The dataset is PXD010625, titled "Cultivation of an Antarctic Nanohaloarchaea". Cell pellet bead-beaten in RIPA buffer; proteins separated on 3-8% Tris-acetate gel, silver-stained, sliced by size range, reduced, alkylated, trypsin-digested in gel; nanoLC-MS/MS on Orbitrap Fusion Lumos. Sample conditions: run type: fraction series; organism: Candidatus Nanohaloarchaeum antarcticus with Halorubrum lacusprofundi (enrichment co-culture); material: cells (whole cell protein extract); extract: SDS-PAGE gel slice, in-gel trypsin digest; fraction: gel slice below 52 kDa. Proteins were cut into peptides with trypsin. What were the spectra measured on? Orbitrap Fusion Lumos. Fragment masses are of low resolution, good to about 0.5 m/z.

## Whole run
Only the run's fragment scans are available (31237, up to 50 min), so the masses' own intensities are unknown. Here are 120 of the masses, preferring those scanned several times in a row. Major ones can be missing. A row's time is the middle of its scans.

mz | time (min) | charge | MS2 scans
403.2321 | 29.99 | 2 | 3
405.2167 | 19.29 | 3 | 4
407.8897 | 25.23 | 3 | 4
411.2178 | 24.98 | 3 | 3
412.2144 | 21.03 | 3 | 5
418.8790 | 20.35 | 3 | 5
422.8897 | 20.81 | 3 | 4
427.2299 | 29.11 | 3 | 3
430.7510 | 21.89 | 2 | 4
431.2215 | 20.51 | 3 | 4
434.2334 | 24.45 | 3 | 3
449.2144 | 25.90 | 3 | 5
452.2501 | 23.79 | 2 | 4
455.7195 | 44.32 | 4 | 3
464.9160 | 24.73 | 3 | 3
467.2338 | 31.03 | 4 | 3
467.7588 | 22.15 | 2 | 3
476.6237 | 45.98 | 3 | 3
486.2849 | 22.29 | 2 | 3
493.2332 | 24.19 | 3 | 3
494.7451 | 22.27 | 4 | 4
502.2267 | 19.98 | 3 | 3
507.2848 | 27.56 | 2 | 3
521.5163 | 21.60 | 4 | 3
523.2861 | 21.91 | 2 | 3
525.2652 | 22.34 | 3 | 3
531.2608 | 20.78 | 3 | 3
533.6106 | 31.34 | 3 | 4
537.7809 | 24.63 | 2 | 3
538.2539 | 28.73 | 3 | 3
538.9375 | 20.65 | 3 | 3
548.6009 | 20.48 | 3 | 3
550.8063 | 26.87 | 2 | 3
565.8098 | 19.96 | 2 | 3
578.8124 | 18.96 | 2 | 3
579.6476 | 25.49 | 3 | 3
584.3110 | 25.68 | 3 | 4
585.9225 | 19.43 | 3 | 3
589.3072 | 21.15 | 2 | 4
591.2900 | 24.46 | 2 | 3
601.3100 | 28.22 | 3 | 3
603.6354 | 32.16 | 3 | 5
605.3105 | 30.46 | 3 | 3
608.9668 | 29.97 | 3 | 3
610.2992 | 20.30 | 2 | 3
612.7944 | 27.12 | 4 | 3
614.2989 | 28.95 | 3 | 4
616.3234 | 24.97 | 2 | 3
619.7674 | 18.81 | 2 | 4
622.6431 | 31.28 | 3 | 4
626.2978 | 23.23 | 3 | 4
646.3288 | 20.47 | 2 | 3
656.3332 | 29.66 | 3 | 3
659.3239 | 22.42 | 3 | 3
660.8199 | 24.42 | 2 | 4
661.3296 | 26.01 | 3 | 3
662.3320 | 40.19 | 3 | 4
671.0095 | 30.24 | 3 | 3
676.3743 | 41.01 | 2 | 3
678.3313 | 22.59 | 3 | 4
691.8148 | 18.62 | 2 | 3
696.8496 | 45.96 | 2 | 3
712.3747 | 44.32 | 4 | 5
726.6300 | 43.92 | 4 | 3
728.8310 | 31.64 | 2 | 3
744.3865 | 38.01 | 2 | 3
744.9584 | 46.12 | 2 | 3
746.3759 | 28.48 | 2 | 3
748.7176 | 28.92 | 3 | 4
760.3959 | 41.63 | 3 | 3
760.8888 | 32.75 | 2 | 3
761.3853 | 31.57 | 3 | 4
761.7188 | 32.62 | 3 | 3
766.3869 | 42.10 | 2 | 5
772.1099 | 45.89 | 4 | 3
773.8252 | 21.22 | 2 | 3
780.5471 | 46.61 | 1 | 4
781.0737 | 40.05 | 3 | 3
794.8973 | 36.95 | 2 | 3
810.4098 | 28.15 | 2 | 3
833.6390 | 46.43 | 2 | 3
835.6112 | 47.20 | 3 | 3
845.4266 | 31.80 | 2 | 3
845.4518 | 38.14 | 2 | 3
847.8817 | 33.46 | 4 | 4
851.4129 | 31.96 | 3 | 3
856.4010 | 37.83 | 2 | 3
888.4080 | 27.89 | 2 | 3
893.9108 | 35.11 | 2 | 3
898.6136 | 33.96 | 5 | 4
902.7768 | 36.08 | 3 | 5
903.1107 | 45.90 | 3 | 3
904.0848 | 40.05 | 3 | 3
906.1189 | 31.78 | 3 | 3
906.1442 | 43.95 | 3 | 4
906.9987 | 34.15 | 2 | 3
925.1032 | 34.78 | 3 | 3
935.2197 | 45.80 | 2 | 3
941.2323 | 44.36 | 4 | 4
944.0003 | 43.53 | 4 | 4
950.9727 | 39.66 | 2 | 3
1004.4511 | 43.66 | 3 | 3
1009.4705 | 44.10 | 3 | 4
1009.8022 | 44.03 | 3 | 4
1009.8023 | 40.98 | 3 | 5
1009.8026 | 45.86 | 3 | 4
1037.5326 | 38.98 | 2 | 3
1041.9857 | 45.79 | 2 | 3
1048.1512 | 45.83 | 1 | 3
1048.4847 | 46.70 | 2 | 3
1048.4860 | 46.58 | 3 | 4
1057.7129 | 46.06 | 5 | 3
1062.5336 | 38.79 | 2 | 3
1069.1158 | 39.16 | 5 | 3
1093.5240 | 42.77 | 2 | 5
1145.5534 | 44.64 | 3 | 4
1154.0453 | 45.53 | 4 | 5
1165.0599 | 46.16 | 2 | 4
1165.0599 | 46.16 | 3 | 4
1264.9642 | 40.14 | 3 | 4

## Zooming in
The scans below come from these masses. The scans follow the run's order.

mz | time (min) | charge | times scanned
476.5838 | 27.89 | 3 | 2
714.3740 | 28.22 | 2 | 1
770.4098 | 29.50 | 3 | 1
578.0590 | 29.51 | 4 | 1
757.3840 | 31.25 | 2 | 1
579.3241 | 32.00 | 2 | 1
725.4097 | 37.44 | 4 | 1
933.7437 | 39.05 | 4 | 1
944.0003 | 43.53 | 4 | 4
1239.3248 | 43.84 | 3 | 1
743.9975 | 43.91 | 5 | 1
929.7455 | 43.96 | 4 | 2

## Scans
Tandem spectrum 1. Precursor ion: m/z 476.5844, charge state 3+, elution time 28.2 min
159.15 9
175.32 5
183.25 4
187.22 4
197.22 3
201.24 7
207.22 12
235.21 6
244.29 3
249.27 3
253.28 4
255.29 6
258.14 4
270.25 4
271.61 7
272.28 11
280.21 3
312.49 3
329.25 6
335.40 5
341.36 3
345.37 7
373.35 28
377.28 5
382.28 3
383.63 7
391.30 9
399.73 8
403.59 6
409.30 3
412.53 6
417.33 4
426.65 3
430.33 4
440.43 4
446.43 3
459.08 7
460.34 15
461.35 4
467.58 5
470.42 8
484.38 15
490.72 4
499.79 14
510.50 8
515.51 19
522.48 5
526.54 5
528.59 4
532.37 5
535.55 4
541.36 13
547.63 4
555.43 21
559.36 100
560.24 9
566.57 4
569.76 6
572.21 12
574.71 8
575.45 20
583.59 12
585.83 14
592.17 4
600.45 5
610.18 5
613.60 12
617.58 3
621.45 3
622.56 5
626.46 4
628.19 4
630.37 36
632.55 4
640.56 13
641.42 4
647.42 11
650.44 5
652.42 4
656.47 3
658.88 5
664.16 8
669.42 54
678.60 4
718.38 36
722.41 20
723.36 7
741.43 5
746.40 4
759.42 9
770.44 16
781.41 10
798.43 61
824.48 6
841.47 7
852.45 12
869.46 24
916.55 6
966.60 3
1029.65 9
Labelled peaks: y4 = 559.36; b7 = 798.43; b6 = 669.42; y5 = 630.37; y3 = 373.35; b8 = 869.46; b5 = 555.43; b4 = 484.38; y4-H2O = 541.36; b8-NH3 = 852.45; y2 = 272.28; b7-NH3 = 781.41; imm. W = 159.15; y6 = 759.42; y4 isotope = 560.24; b7++ = 399.73; b2 = 270.25; a3 = 341.36
ID: LRVDANEAWTPR (99%)

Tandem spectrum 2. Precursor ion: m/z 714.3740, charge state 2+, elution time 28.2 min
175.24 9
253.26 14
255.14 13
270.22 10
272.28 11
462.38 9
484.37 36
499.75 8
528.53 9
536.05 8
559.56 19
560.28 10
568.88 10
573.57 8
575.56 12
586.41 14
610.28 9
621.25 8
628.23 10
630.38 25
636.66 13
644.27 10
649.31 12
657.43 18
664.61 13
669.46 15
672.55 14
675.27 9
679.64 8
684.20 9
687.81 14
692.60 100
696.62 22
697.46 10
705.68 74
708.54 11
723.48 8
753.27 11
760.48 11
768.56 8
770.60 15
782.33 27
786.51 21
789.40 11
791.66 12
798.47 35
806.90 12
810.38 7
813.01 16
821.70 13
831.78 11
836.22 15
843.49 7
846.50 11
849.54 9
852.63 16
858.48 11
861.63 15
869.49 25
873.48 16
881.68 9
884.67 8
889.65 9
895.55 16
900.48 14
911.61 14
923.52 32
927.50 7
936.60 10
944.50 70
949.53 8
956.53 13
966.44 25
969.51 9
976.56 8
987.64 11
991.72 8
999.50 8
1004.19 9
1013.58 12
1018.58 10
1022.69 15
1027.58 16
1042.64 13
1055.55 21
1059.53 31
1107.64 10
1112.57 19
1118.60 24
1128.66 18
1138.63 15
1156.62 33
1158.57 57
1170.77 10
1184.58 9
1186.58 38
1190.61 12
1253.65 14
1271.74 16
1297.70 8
The same neutral mass as scan 1, at another charge and at about the same time. Recurring here: scan 1's b2, b4, b6, b7, b8, y2 and y5.
Labelled peaks: precursor-H2O++ = 705.68; y8 = 944.50; y10 = 1158.57; b4 = 484.37; b7 = 798.47; b10 = 1156.62; y9 = 1059.53; b8 = 869.49; y5 = 630.38; b9 = 1055.55; y7 = 873.48; b10-H2O = 1138.63; b6 = 669.46; b2-NH3 = 253.26; b11 = 1253.65; y2-NH3 = 255.14; y2 = 272.28; b2 = 270.22; y1 = 175.24; y11-NH3 = 1297.70; y8-NH3 = 927.50
ID: LRVDANEAWTPR (99%)

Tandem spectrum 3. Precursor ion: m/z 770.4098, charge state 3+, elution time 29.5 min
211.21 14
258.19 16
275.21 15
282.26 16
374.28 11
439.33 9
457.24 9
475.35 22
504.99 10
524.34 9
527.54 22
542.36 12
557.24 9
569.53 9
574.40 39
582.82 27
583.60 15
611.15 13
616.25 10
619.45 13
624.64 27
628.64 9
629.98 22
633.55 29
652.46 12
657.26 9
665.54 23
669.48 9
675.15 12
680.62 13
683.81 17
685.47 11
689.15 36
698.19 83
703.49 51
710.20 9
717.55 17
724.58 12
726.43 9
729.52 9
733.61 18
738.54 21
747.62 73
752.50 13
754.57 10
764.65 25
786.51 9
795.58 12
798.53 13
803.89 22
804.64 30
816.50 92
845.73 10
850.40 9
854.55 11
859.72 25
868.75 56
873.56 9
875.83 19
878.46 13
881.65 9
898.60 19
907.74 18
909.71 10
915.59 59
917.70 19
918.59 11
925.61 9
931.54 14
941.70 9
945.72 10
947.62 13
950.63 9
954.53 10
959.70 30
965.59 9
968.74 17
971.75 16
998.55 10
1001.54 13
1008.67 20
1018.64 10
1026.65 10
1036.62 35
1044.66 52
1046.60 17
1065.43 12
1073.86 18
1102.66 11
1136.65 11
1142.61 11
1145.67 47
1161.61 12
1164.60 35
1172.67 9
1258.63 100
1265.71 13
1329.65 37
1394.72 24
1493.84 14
Labelled peaks: y7 = 816.50; b12++ = 698.19; b13++ = 747.62; y8 = 915.59; b15++ = 868.75; y9 = 1044.66; y6 = 703.49; y10 = 1145.67; y5 = 574.40; b12-H2O++ = 689.15; b9 = 1036.62; b10 = 1164.60; b17-H2O++ = 959.70; b11++ = 633.55; b10++ = 582.82; precursor-H2O+++ = 764.65; b12 = 1394.72; y4 = 475.35; b14++ = 803.89; b13-H2O++ = 738.54; y8-NH3 or y16-H2O++ = 898.60; y19++ = 1073.86; y16++ = 907.74; b17++ = 968.74; y2-NH3 = 258.19; y17++ = 971.75; y2 = 275.21; b13 = 1493.84; b7 = 878.46; y7-H2O = 798.53; b11 = 1265.71; b5 = 652.46; y6-H2O = 685.47; y3 = 374.28; y9-H2O = 1026.65; b8 = 965.59
ID: YGFKRPESAQTEVLEVTVQK (99%)

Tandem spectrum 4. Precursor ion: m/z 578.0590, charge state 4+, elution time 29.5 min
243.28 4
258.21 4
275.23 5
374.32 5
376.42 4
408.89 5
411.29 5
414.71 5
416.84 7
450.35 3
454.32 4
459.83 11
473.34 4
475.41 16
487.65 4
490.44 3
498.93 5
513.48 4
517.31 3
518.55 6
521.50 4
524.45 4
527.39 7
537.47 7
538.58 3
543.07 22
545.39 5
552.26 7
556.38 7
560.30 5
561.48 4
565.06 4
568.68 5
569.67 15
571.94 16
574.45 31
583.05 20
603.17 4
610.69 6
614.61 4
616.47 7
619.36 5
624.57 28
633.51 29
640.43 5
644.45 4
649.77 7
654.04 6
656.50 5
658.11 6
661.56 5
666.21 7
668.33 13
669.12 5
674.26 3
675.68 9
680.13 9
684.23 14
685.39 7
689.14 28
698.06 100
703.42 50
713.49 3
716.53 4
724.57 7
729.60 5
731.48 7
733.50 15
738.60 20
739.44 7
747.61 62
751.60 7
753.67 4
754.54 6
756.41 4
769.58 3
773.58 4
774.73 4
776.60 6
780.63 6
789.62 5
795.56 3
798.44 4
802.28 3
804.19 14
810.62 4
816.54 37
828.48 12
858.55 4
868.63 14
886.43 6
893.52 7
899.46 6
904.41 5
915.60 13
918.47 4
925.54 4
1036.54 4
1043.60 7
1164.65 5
Same neutral mass as scan 3, at another charge and at about the same time. Recurring here: that scan's b15++, y2, y3, y4, y5, y6, y7 and y8.
Labelled peaks: b12++ = 698.06; b13++ = 747.61; y6 = 703.42; y7 = 816.54; y5 = 574.45; b11++ = 633.51; b11-H2O++ = 624.57; b12-H2O++ = 689.14; b10++ = 583.05; b13-H2O++ = 738.60; y4 = 475.41; b15++ = 868.63; b14++ = 804.19; y8 = 915.60; b6-H2O = 731.48; y5-H2O = 556.38; b10 = 1164.65; y2 = 275.23; y3 = 374.32; y2-NH3 = 258.21; b9 = 1036.54
ID: YGFKRPESAQTEVLEVTVQK (99%)

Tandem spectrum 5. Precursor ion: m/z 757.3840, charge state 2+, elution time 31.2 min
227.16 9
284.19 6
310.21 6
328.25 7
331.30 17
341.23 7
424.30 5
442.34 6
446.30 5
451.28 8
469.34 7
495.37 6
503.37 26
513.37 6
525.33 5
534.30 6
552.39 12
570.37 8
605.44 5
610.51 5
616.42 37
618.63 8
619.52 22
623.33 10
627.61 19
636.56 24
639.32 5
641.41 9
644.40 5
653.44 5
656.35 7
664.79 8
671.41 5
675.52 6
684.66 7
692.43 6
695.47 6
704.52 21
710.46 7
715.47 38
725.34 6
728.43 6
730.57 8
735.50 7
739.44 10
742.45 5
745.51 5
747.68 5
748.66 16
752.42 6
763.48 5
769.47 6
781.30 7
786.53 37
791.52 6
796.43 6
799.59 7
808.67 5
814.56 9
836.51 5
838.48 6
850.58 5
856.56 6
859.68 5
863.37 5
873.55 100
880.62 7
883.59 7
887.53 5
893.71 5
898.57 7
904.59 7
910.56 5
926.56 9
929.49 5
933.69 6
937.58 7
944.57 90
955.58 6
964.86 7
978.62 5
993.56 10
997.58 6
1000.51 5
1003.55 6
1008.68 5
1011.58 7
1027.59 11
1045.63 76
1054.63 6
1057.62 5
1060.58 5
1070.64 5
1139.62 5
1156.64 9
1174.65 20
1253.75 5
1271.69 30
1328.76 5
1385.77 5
Labelled peaks: y9 = 873.55; y10 = 944.57; y11 = 1045.63; y7 = 715.47; y6 = 616.42; y8 = 786.53; y13 = 1271.69; y5 = 503.37; y13++ = 636.56; y12 = 1174.65; y13-H2O++ = 627.61; y3 = 331.30; precursor-H2O++ = 748.66; b7-H2O = 552.39; y11-H2O = 1027.59; b12-H2O = 993.56; b8-H2O = 623.33; y10-H2O = 926.56; b8 = 641.41; y12-H2O = 1156.64; b6-H2O = 451.28; b7 = 570.37; b9-H2O = 710.46; b11 = 898.57; b12 = 1011.58; b6 = 469.34; y8-NH3 = 769.47; b9 = 728.43; y9-NH3 = 856.56; y13-H2O = 1253.75; y4 = 446.30; y14 = 1328.76; y15 = 1385.77
ID: GAGGPETASAVLGDVGR (99%)

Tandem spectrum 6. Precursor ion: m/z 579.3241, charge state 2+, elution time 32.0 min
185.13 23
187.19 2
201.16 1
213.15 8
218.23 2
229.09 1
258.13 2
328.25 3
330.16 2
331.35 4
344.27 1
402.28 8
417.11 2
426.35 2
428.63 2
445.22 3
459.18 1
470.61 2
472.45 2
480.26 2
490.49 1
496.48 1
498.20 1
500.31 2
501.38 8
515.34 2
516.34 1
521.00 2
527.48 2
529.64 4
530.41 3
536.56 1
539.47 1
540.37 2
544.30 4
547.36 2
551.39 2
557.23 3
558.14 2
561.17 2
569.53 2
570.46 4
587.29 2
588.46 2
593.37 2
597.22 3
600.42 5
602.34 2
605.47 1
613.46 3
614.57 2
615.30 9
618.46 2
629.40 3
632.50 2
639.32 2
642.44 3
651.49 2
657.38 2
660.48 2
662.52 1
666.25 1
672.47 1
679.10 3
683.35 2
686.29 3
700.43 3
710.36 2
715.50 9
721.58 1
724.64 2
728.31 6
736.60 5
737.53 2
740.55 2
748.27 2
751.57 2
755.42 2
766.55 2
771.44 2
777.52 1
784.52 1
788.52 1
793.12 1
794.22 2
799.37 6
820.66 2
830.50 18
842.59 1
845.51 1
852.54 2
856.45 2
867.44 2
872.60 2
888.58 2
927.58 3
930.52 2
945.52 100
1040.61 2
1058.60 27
Labelled peaks: y9 = 945.52; y10 = 1058.60; a2 = 185.13; y8 = 830.50; y7 = 715.50; b2 = 213.15; y4 = 402.28; y5 = 501.38; y6 = 600.42; y3 = 331.35; precursor-H2O++ = 570.46; y9-H2O = 927.58; b3 = 328.25; y2 = 218.23; b6 = 657.38
ID: VLDDDVVALAK (99%)

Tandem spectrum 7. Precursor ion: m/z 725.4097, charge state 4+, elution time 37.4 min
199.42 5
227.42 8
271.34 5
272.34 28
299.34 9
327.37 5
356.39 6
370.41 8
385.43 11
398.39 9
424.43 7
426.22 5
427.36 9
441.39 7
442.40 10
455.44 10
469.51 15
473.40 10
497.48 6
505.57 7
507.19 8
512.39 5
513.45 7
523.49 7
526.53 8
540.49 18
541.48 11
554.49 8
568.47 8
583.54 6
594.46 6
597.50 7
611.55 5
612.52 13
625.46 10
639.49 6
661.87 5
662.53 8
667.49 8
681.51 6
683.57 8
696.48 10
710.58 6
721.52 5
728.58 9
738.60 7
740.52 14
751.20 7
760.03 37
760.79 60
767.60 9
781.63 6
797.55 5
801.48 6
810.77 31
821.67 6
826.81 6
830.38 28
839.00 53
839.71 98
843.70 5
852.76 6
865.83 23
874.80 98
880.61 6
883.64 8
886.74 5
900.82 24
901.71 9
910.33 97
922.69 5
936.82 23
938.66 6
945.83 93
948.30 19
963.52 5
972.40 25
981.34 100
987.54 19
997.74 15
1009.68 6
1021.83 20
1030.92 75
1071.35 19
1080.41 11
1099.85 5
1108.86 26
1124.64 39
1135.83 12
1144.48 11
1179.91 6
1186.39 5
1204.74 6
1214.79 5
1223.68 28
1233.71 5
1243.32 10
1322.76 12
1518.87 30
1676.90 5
Labelled peaks: y20++ = 981.34; y17++ = 874.80; y18++ = 910.33; y19++ = 945.83; y21++ = 1030.92; y10 = 1124.64; y14++ = 760.03; y15++ = 810.77; y14 = 1518.87; b3 = 272.34; y11 = 1223.68; y23++ = 1108.86; y21-H2O++ = 1021.83; y22-H2O++ = 1071.35; y9 = 987.54; b9 = 740.52; b7 or y11++ = 612.52; y12 = 1322.76; b4 = 385.43; y22++ = 1080.41; y24++ = 1144.48; y4 = 473.40; b5 = 442.40; y6 = 728.58; b8 = 683.57; b11 = 938.66; y15-H2O++ = 801.48; b12 = 1009.68; b7-H2O = 594.46; y25++ = 1179.91; y16 = 1676.90; y12++ = 661.87
ID: SAILGVAAGVVAAAAGTPVVVHSGDRVPTQK (99%)

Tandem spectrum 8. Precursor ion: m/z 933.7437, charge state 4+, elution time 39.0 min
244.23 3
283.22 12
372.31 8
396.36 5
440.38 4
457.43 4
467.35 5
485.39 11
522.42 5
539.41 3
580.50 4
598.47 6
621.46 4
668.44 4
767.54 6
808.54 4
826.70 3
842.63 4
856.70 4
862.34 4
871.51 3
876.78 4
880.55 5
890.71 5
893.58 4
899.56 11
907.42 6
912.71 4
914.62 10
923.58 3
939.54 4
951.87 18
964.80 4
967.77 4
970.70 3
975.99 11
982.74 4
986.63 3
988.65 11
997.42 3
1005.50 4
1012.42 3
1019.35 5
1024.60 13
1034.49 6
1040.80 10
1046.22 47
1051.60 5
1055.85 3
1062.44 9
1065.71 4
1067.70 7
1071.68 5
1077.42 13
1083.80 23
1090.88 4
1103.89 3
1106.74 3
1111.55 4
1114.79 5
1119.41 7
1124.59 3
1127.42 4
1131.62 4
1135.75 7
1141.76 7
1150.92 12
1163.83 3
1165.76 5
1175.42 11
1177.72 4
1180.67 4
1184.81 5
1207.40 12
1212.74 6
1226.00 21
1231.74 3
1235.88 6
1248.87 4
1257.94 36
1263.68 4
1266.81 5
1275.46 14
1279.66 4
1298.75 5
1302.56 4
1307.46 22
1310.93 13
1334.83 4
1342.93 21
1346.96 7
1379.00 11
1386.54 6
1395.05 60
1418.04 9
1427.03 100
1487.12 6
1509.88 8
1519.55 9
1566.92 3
Labelled peaks: y26++ = 1427.03; y22++ = 1257.94; y23++ = 1307.46; y24++ = 1342.93; y26+++ = 951.87; y8-H2O or y18-H2O++ = 1024.60; y19++ or y30-H2O+++ = 1077.42; y20++ = 1150.92; y21++ = 1207.40; y17++ = 975.99; b5 = 485.39; y7 = 914.62; y26-H2O++ or y26-NH3++ = 1418.04; y28++ = 1519.55; b4 = 372.31; y13 = 1509.88; y10 = 1212.74; b6 = 598.47; b5-H2O = 467.35; b9 = 880.55; y5 = 668.44; y4 = 539.41; y9-NH3 = 1124.59; b3 = 244.23
ID: TAAQILPGQPAAVTLM[Oxidation]SDAVRDSPLAVQFVEQHVR (99%)

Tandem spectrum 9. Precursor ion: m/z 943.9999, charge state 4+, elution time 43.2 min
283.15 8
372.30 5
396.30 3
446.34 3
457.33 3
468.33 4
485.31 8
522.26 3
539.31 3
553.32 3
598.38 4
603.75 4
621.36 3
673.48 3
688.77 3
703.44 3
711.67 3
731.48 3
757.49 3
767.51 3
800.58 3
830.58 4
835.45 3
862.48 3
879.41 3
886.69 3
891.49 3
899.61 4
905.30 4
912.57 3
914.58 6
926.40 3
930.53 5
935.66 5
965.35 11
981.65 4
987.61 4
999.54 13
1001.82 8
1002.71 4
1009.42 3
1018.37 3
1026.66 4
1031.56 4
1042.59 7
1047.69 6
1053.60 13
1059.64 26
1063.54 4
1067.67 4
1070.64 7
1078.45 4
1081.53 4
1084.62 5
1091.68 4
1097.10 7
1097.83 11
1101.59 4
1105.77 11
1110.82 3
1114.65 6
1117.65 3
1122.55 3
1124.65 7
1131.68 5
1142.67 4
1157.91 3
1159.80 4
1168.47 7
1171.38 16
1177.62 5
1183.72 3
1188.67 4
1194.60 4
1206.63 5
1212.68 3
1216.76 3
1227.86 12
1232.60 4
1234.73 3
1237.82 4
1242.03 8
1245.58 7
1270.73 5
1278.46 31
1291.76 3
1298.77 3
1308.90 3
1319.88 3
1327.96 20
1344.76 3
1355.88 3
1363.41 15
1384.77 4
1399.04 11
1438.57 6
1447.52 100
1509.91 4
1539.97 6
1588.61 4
Labelled peaks: y26++ = 1447.52; y22++ = 1278.46; y29+++ = 1059.64; y23++ = 1327.96; y20++ = 1171.38; y24++ = 1363.41; y21++ = 1227.86; y19++ = 1105.77; y26+++ = 965.35; y25++ = 1399.04; b5 = 485.31; y8 = 1042.59; y7 = 914.58; y28++ = 1539.97; b4 = 372.30; b6 = 598.38; y13 = 1509.91; b5-NH3 = 468.33; y10 = 1212.68; b9-H2O = 862.48; y6 = 767.51; b14 = 1319.88; y4 = 539.31
ID: TAAQILPGQPAAVTLMSDAVRD[Carbamidomethyl]SPLAVQFVEQHVR (30%); or TAAQILPGQPAAVTLMSD[Carbamidomethyl]AVRDSPLAVQFVEQHVR (30%); or TAAQILPGQPAAVTLM[Carbamidomethyl]SDAVRDSPLAVQFVEQHVR (5%)
Positional isomers that this scan does not fully resolve.

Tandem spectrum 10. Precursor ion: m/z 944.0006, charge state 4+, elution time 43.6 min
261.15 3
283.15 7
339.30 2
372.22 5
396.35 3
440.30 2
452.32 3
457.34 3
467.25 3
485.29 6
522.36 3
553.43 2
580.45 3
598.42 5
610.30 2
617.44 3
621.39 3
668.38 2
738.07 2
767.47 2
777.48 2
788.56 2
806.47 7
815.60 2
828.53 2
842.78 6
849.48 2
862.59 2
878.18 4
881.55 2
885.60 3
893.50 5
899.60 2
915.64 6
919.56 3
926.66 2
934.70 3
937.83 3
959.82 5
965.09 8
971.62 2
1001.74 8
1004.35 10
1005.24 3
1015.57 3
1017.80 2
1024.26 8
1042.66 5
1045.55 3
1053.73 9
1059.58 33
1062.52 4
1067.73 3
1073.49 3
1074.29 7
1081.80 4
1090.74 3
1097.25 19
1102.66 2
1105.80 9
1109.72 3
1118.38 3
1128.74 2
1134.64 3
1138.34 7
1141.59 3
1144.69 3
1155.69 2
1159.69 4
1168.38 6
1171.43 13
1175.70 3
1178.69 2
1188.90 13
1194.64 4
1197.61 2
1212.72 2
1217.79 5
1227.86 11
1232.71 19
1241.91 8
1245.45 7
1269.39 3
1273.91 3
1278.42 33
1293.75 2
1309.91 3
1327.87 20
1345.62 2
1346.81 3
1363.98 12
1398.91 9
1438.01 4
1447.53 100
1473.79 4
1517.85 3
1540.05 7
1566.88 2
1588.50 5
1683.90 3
Relative to scan 8, this peptide measures about 41.03 Da heavier. Recurring here: scan 8's b4, b5, b6, y5 and y10. Shifted by that mass, divided by the ion's charge: scan 8's y20++ to 1171.43, y21++ to 1227.86, y22++ to 1278.42, y23++ to 1327.87, y26++ to 1447.53.
Labelled peaks: y26++ = 1447.53; y22++ = 1278.42; y29+++ = 1059.58; y23++ = 1327.87; y30+++ or y19-NH3++ = 1097.25; y20++ = 1171.43; y21++ = 1227.86; y17++ = 1004.35; y19++ = 1105.80; y25++ = 1398.91; b5 = 485.29; y29++ = 1588.50; b4 = 372.22; y8 = 1042.66; b6 = 598.42; y9 = 1141.59; b5-H2O = 467.25; y6 = 767.47; y10 = 1212.72; y5 = 668.38
ID: TAAQILPGQPAAVTLMSDAVRD[Carbamidomethyl]SPLAVQFVEQHVR (60%)

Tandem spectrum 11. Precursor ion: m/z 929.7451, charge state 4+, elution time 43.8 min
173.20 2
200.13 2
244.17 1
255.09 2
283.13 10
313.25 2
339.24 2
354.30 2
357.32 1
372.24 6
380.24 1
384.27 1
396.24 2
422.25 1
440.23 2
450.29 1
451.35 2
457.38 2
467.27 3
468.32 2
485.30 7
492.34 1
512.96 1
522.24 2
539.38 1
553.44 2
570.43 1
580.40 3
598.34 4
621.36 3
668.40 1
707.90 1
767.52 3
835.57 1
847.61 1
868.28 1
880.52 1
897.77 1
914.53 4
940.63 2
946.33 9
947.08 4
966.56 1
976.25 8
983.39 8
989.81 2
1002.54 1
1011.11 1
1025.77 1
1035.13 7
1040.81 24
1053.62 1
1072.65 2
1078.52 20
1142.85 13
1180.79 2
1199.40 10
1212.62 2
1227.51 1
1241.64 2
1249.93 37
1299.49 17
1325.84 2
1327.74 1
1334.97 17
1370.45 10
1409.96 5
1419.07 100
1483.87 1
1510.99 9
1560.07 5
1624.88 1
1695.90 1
Relative to scan 8, this peptide measures about 15.99 Da lighter. The peaks in common include scan 8's b4, b5, b6, y7, y10 and y17++. Moved by the same mass, divided by the ion's charge: scan 8's y20++ to 1142.85, y21++ to 1199.40, y22++ to 1249.93, y23++ to 1299.49, y24++ to 1334.97.
Labelled peaks: y26++ = 1419.07; y22++ = 1249.93; y24++ = 1334.97; y23++ = 1299.49; y20++ = 1142.85; y25++ = 1370.45; y21++ = 1199.40; y26+++ = 946.33; y28++ = 1510.99; y17++ = 976.25; b5 = 485.30; b4 = 372.24; y26-H2O++ = 1409.96; y29++ = 1560.07; b6 = 598.34; y7 = 914.53; b5-H2O = 467.27; y6 = 767.52; b6-H2O = 580.40; a5 = 457.38; b2 = 173.20; y10 = 1212.62
ID: TAAQILPGQPAAVTLMSDAVRDSPLAVQFVEQHVR (99%)

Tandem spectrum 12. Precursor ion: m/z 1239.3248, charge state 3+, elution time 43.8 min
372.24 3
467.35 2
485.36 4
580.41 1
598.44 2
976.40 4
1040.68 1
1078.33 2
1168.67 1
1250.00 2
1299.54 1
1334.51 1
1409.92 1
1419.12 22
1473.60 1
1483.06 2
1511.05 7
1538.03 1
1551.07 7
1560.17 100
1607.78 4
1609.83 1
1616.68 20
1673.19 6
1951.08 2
Same neutral mass as scan 11, at another charge and at about the same time. Shared peaks include that scan's b4, b5, b6, y17++, y22++, y26++, y28++ and y29++.
Labelled peaks: y29++ = 1560.17; y26++ = 1419.12; y30++ = 1616.68; y28++ = 1511.05; y29-H2O++ = 1551.07; y31++ = 1673.19; y17++ = 976.40; b5 = 485.36; b4 = 372.24; y22++ = 1250.00; b6 = 598.44; y17 = 1951.08
ID: TAAQILPGQPAAVTLMSDAVRDSPLAVQFVEQHVR (90%)

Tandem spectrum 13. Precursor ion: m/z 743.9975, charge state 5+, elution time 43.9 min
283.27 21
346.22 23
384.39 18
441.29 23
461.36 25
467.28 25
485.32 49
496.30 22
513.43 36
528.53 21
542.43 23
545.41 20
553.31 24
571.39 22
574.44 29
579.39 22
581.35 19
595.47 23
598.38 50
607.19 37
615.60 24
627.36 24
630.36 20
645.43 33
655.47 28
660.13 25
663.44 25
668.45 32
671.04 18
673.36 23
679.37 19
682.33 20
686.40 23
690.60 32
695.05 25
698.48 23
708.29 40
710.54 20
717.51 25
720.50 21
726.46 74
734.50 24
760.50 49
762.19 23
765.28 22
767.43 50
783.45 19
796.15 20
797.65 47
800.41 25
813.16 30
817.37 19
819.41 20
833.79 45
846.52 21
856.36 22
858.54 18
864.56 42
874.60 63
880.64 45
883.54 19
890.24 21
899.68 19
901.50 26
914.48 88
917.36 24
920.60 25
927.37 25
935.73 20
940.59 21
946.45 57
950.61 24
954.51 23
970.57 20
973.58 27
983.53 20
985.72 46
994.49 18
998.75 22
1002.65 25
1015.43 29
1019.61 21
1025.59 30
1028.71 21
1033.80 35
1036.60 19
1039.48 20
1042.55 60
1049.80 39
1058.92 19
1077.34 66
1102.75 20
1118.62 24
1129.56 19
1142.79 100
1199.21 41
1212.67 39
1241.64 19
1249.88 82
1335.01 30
Same neutral mass as scan 11, in a different charge state and at about the same time. Recurring here: that scan's y6, y7, y10, y20++, y21++, y22++, y24++ and y26+++.
Labelled peaks: y20++ = 1142.79; y7 = 914.48; y22++ = 1249.88; y19++ = 1077.34; b18-H2O++ = 874.60; y8 = 1042.55; y26+++ = 946.45; y6 = 767.43; b6 = 598.38; b5 = 485.32; y22+++ = 833.79; b9 = 880.64; y21++ = 1199.21; y10 = 1212.67; y18++ = 1033.80; y5 = 668.45; y24++ = 1335.01; b5-H2O = 467.28; b6-NH3 = 581.35; b18++ = 883.54; y6++ = 384.39
ID: TAAQILPGQPAAVTLMSDAVRDSPLAVQFVEQHVR (99%)

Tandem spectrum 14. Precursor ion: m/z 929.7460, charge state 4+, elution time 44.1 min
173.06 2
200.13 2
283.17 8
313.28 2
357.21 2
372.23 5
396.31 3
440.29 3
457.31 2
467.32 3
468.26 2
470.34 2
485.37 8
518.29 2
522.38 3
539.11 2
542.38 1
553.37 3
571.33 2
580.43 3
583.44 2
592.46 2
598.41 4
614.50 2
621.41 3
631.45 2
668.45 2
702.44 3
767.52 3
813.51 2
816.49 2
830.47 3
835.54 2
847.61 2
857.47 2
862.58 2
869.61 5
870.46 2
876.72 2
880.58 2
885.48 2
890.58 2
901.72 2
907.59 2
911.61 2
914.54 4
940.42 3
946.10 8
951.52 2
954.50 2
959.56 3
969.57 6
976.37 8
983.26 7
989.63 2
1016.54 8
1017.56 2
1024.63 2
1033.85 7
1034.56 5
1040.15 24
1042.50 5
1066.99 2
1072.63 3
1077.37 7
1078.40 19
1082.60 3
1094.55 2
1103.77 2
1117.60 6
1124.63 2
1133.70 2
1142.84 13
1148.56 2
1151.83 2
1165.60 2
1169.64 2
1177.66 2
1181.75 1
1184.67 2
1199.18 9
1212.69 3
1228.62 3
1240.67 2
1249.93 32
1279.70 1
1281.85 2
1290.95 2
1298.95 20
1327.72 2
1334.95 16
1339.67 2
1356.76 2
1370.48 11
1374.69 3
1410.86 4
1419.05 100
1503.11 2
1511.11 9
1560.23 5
The same neutral mass as scan 12, in a different charge state and at about the same time. Recurring here: that scan's b4, b5, b6, y17++, y22++, y26++ and y28++.
Labelled peaks: y26++ = 1419.05; y22++ = 1249.93; y29+++ = 1040.15; y23++ = 1298.95; y24++ = 1334.95; y20++ = 1142.84; y25++ = 1370.48; y28++ = 1511.11; y21++ = 1199.18; y26+++ = 946.10; y17++ = 976.37; b5 = 485.37; y18++ = 1033.85; y19++ = 1077.37; y8 = 1042.50; b4 = 372.23; y7 = 914.54; b6 = 598.41; y6 = 767.52; b6-H2O = 580.43; b5-H2O = 467.32; y10 = 1212.69; y9++ = 571.33; y5 = 668.45; b9 = 880.58
ID: TAAQILPGQPAAVTLMSDAVRDSPLAVQFVEQHVR (99%)

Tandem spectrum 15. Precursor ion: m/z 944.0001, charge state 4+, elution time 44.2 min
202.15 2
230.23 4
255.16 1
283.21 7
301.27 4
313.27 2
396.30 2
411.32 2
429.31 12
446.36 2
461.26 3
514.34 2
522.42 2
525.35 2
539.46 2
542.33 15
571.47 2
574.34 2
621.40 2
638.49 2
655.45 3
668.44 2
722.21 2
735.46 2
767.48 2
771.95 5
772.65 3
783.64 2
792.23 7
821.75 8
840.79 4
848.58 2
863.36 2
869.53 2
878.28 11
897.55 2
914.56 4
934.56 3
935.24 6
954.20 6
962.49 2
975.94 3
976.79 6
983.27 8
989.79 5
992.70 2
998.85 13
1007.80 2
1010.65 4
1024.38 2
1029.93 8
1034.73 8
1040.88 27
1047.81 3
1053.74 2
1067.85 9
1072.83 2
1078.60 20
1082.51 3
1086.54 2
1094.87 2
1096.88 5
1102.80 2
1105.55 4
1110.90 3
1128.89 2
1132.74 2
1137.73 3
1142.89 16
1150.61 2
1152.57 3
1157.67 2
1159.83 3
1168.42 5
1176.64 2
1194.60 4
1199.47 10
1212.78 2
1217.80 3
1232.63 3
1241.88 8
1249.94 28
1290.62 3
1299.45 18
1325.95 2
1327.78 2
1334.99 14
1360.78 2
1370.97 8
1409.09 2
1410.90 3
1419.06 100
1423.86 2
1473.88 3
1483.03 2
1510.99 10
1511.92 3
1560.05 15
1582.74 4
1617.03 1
Compared with scan 14, this peptide measures about 57.02 Da heavier. Shared peaks include scan 14's y6, y7, y10, y20++, y21++, y22++, y24++ and y26++. Shifted by that mass: that scan's b4 to 429.31, b5 to 542.33, b6 to 655.45.
Labelled peaks: y26++ = 1419.06; y22++ = 1249.94; y23++ = 1299.45; y20++ = 1142.89; y29++ = 1560.05; b5 = 542.33; y24++ = 1334.99; b4 = 429.31; y21++ = 1199.47; y27-H2O+++ or y27-NH3+++ = 983.27; b10 = 1034.73; b3-H2O = 283.21; b2 = 230.23; y7 = 914.56; b11 = 1105.55; b3 = 301.27; b6 = 655.45; a2 = 202.15; y10 = 1212.78; y7-NH3 = 897.55; y6 = 767.48; y27++ = 1483.03; y5 = 668.44
ID: [Carbamidomethyl]-TAAQILPGQPAAVTLMSDAVRDSPLAVQFVEQHVR (70%)

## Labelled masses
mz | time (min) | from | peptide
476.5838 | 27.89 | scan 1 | LRVDANEAWTPR
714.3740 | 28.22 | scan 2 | LRVDANEAWTPR
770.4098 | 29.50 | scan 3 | YGFKRPESAQTEVLEVTVQK
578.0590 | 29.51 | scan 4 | YGFKRPESAQTEVLEVTVQK
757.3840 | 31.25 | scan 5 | GAGGPETASAVLGDVGR
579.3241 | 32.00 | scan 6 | VLDDDVVALAK
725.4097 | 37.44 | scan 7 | SAILGVAAGVVAAAAGTPVVVHSGDRVPTQK
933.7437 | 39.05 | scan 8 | TAAQILPGQPAAVTLM[Oxidation]SDAVRDSPLAVQFVEQHVR
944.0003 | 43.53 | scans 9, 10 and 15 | [Carbamidomethyl]-TAAQILPGQPAAVTLMSDAVRDSPLAVQFVEQHVR (uncertain)
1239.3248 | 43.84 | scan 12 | TAAQILPGQPAAVTLMSDAVRDSPLAVQFVEQHVR
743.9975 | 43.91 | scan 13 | TAAQILPGQPAAVTLMSDAVRDSPLAVQFVEQHVR
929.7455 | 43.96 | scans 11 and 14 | TAAQILPGQPAAVTLMSDAVRDSPLAVQFVEQHVR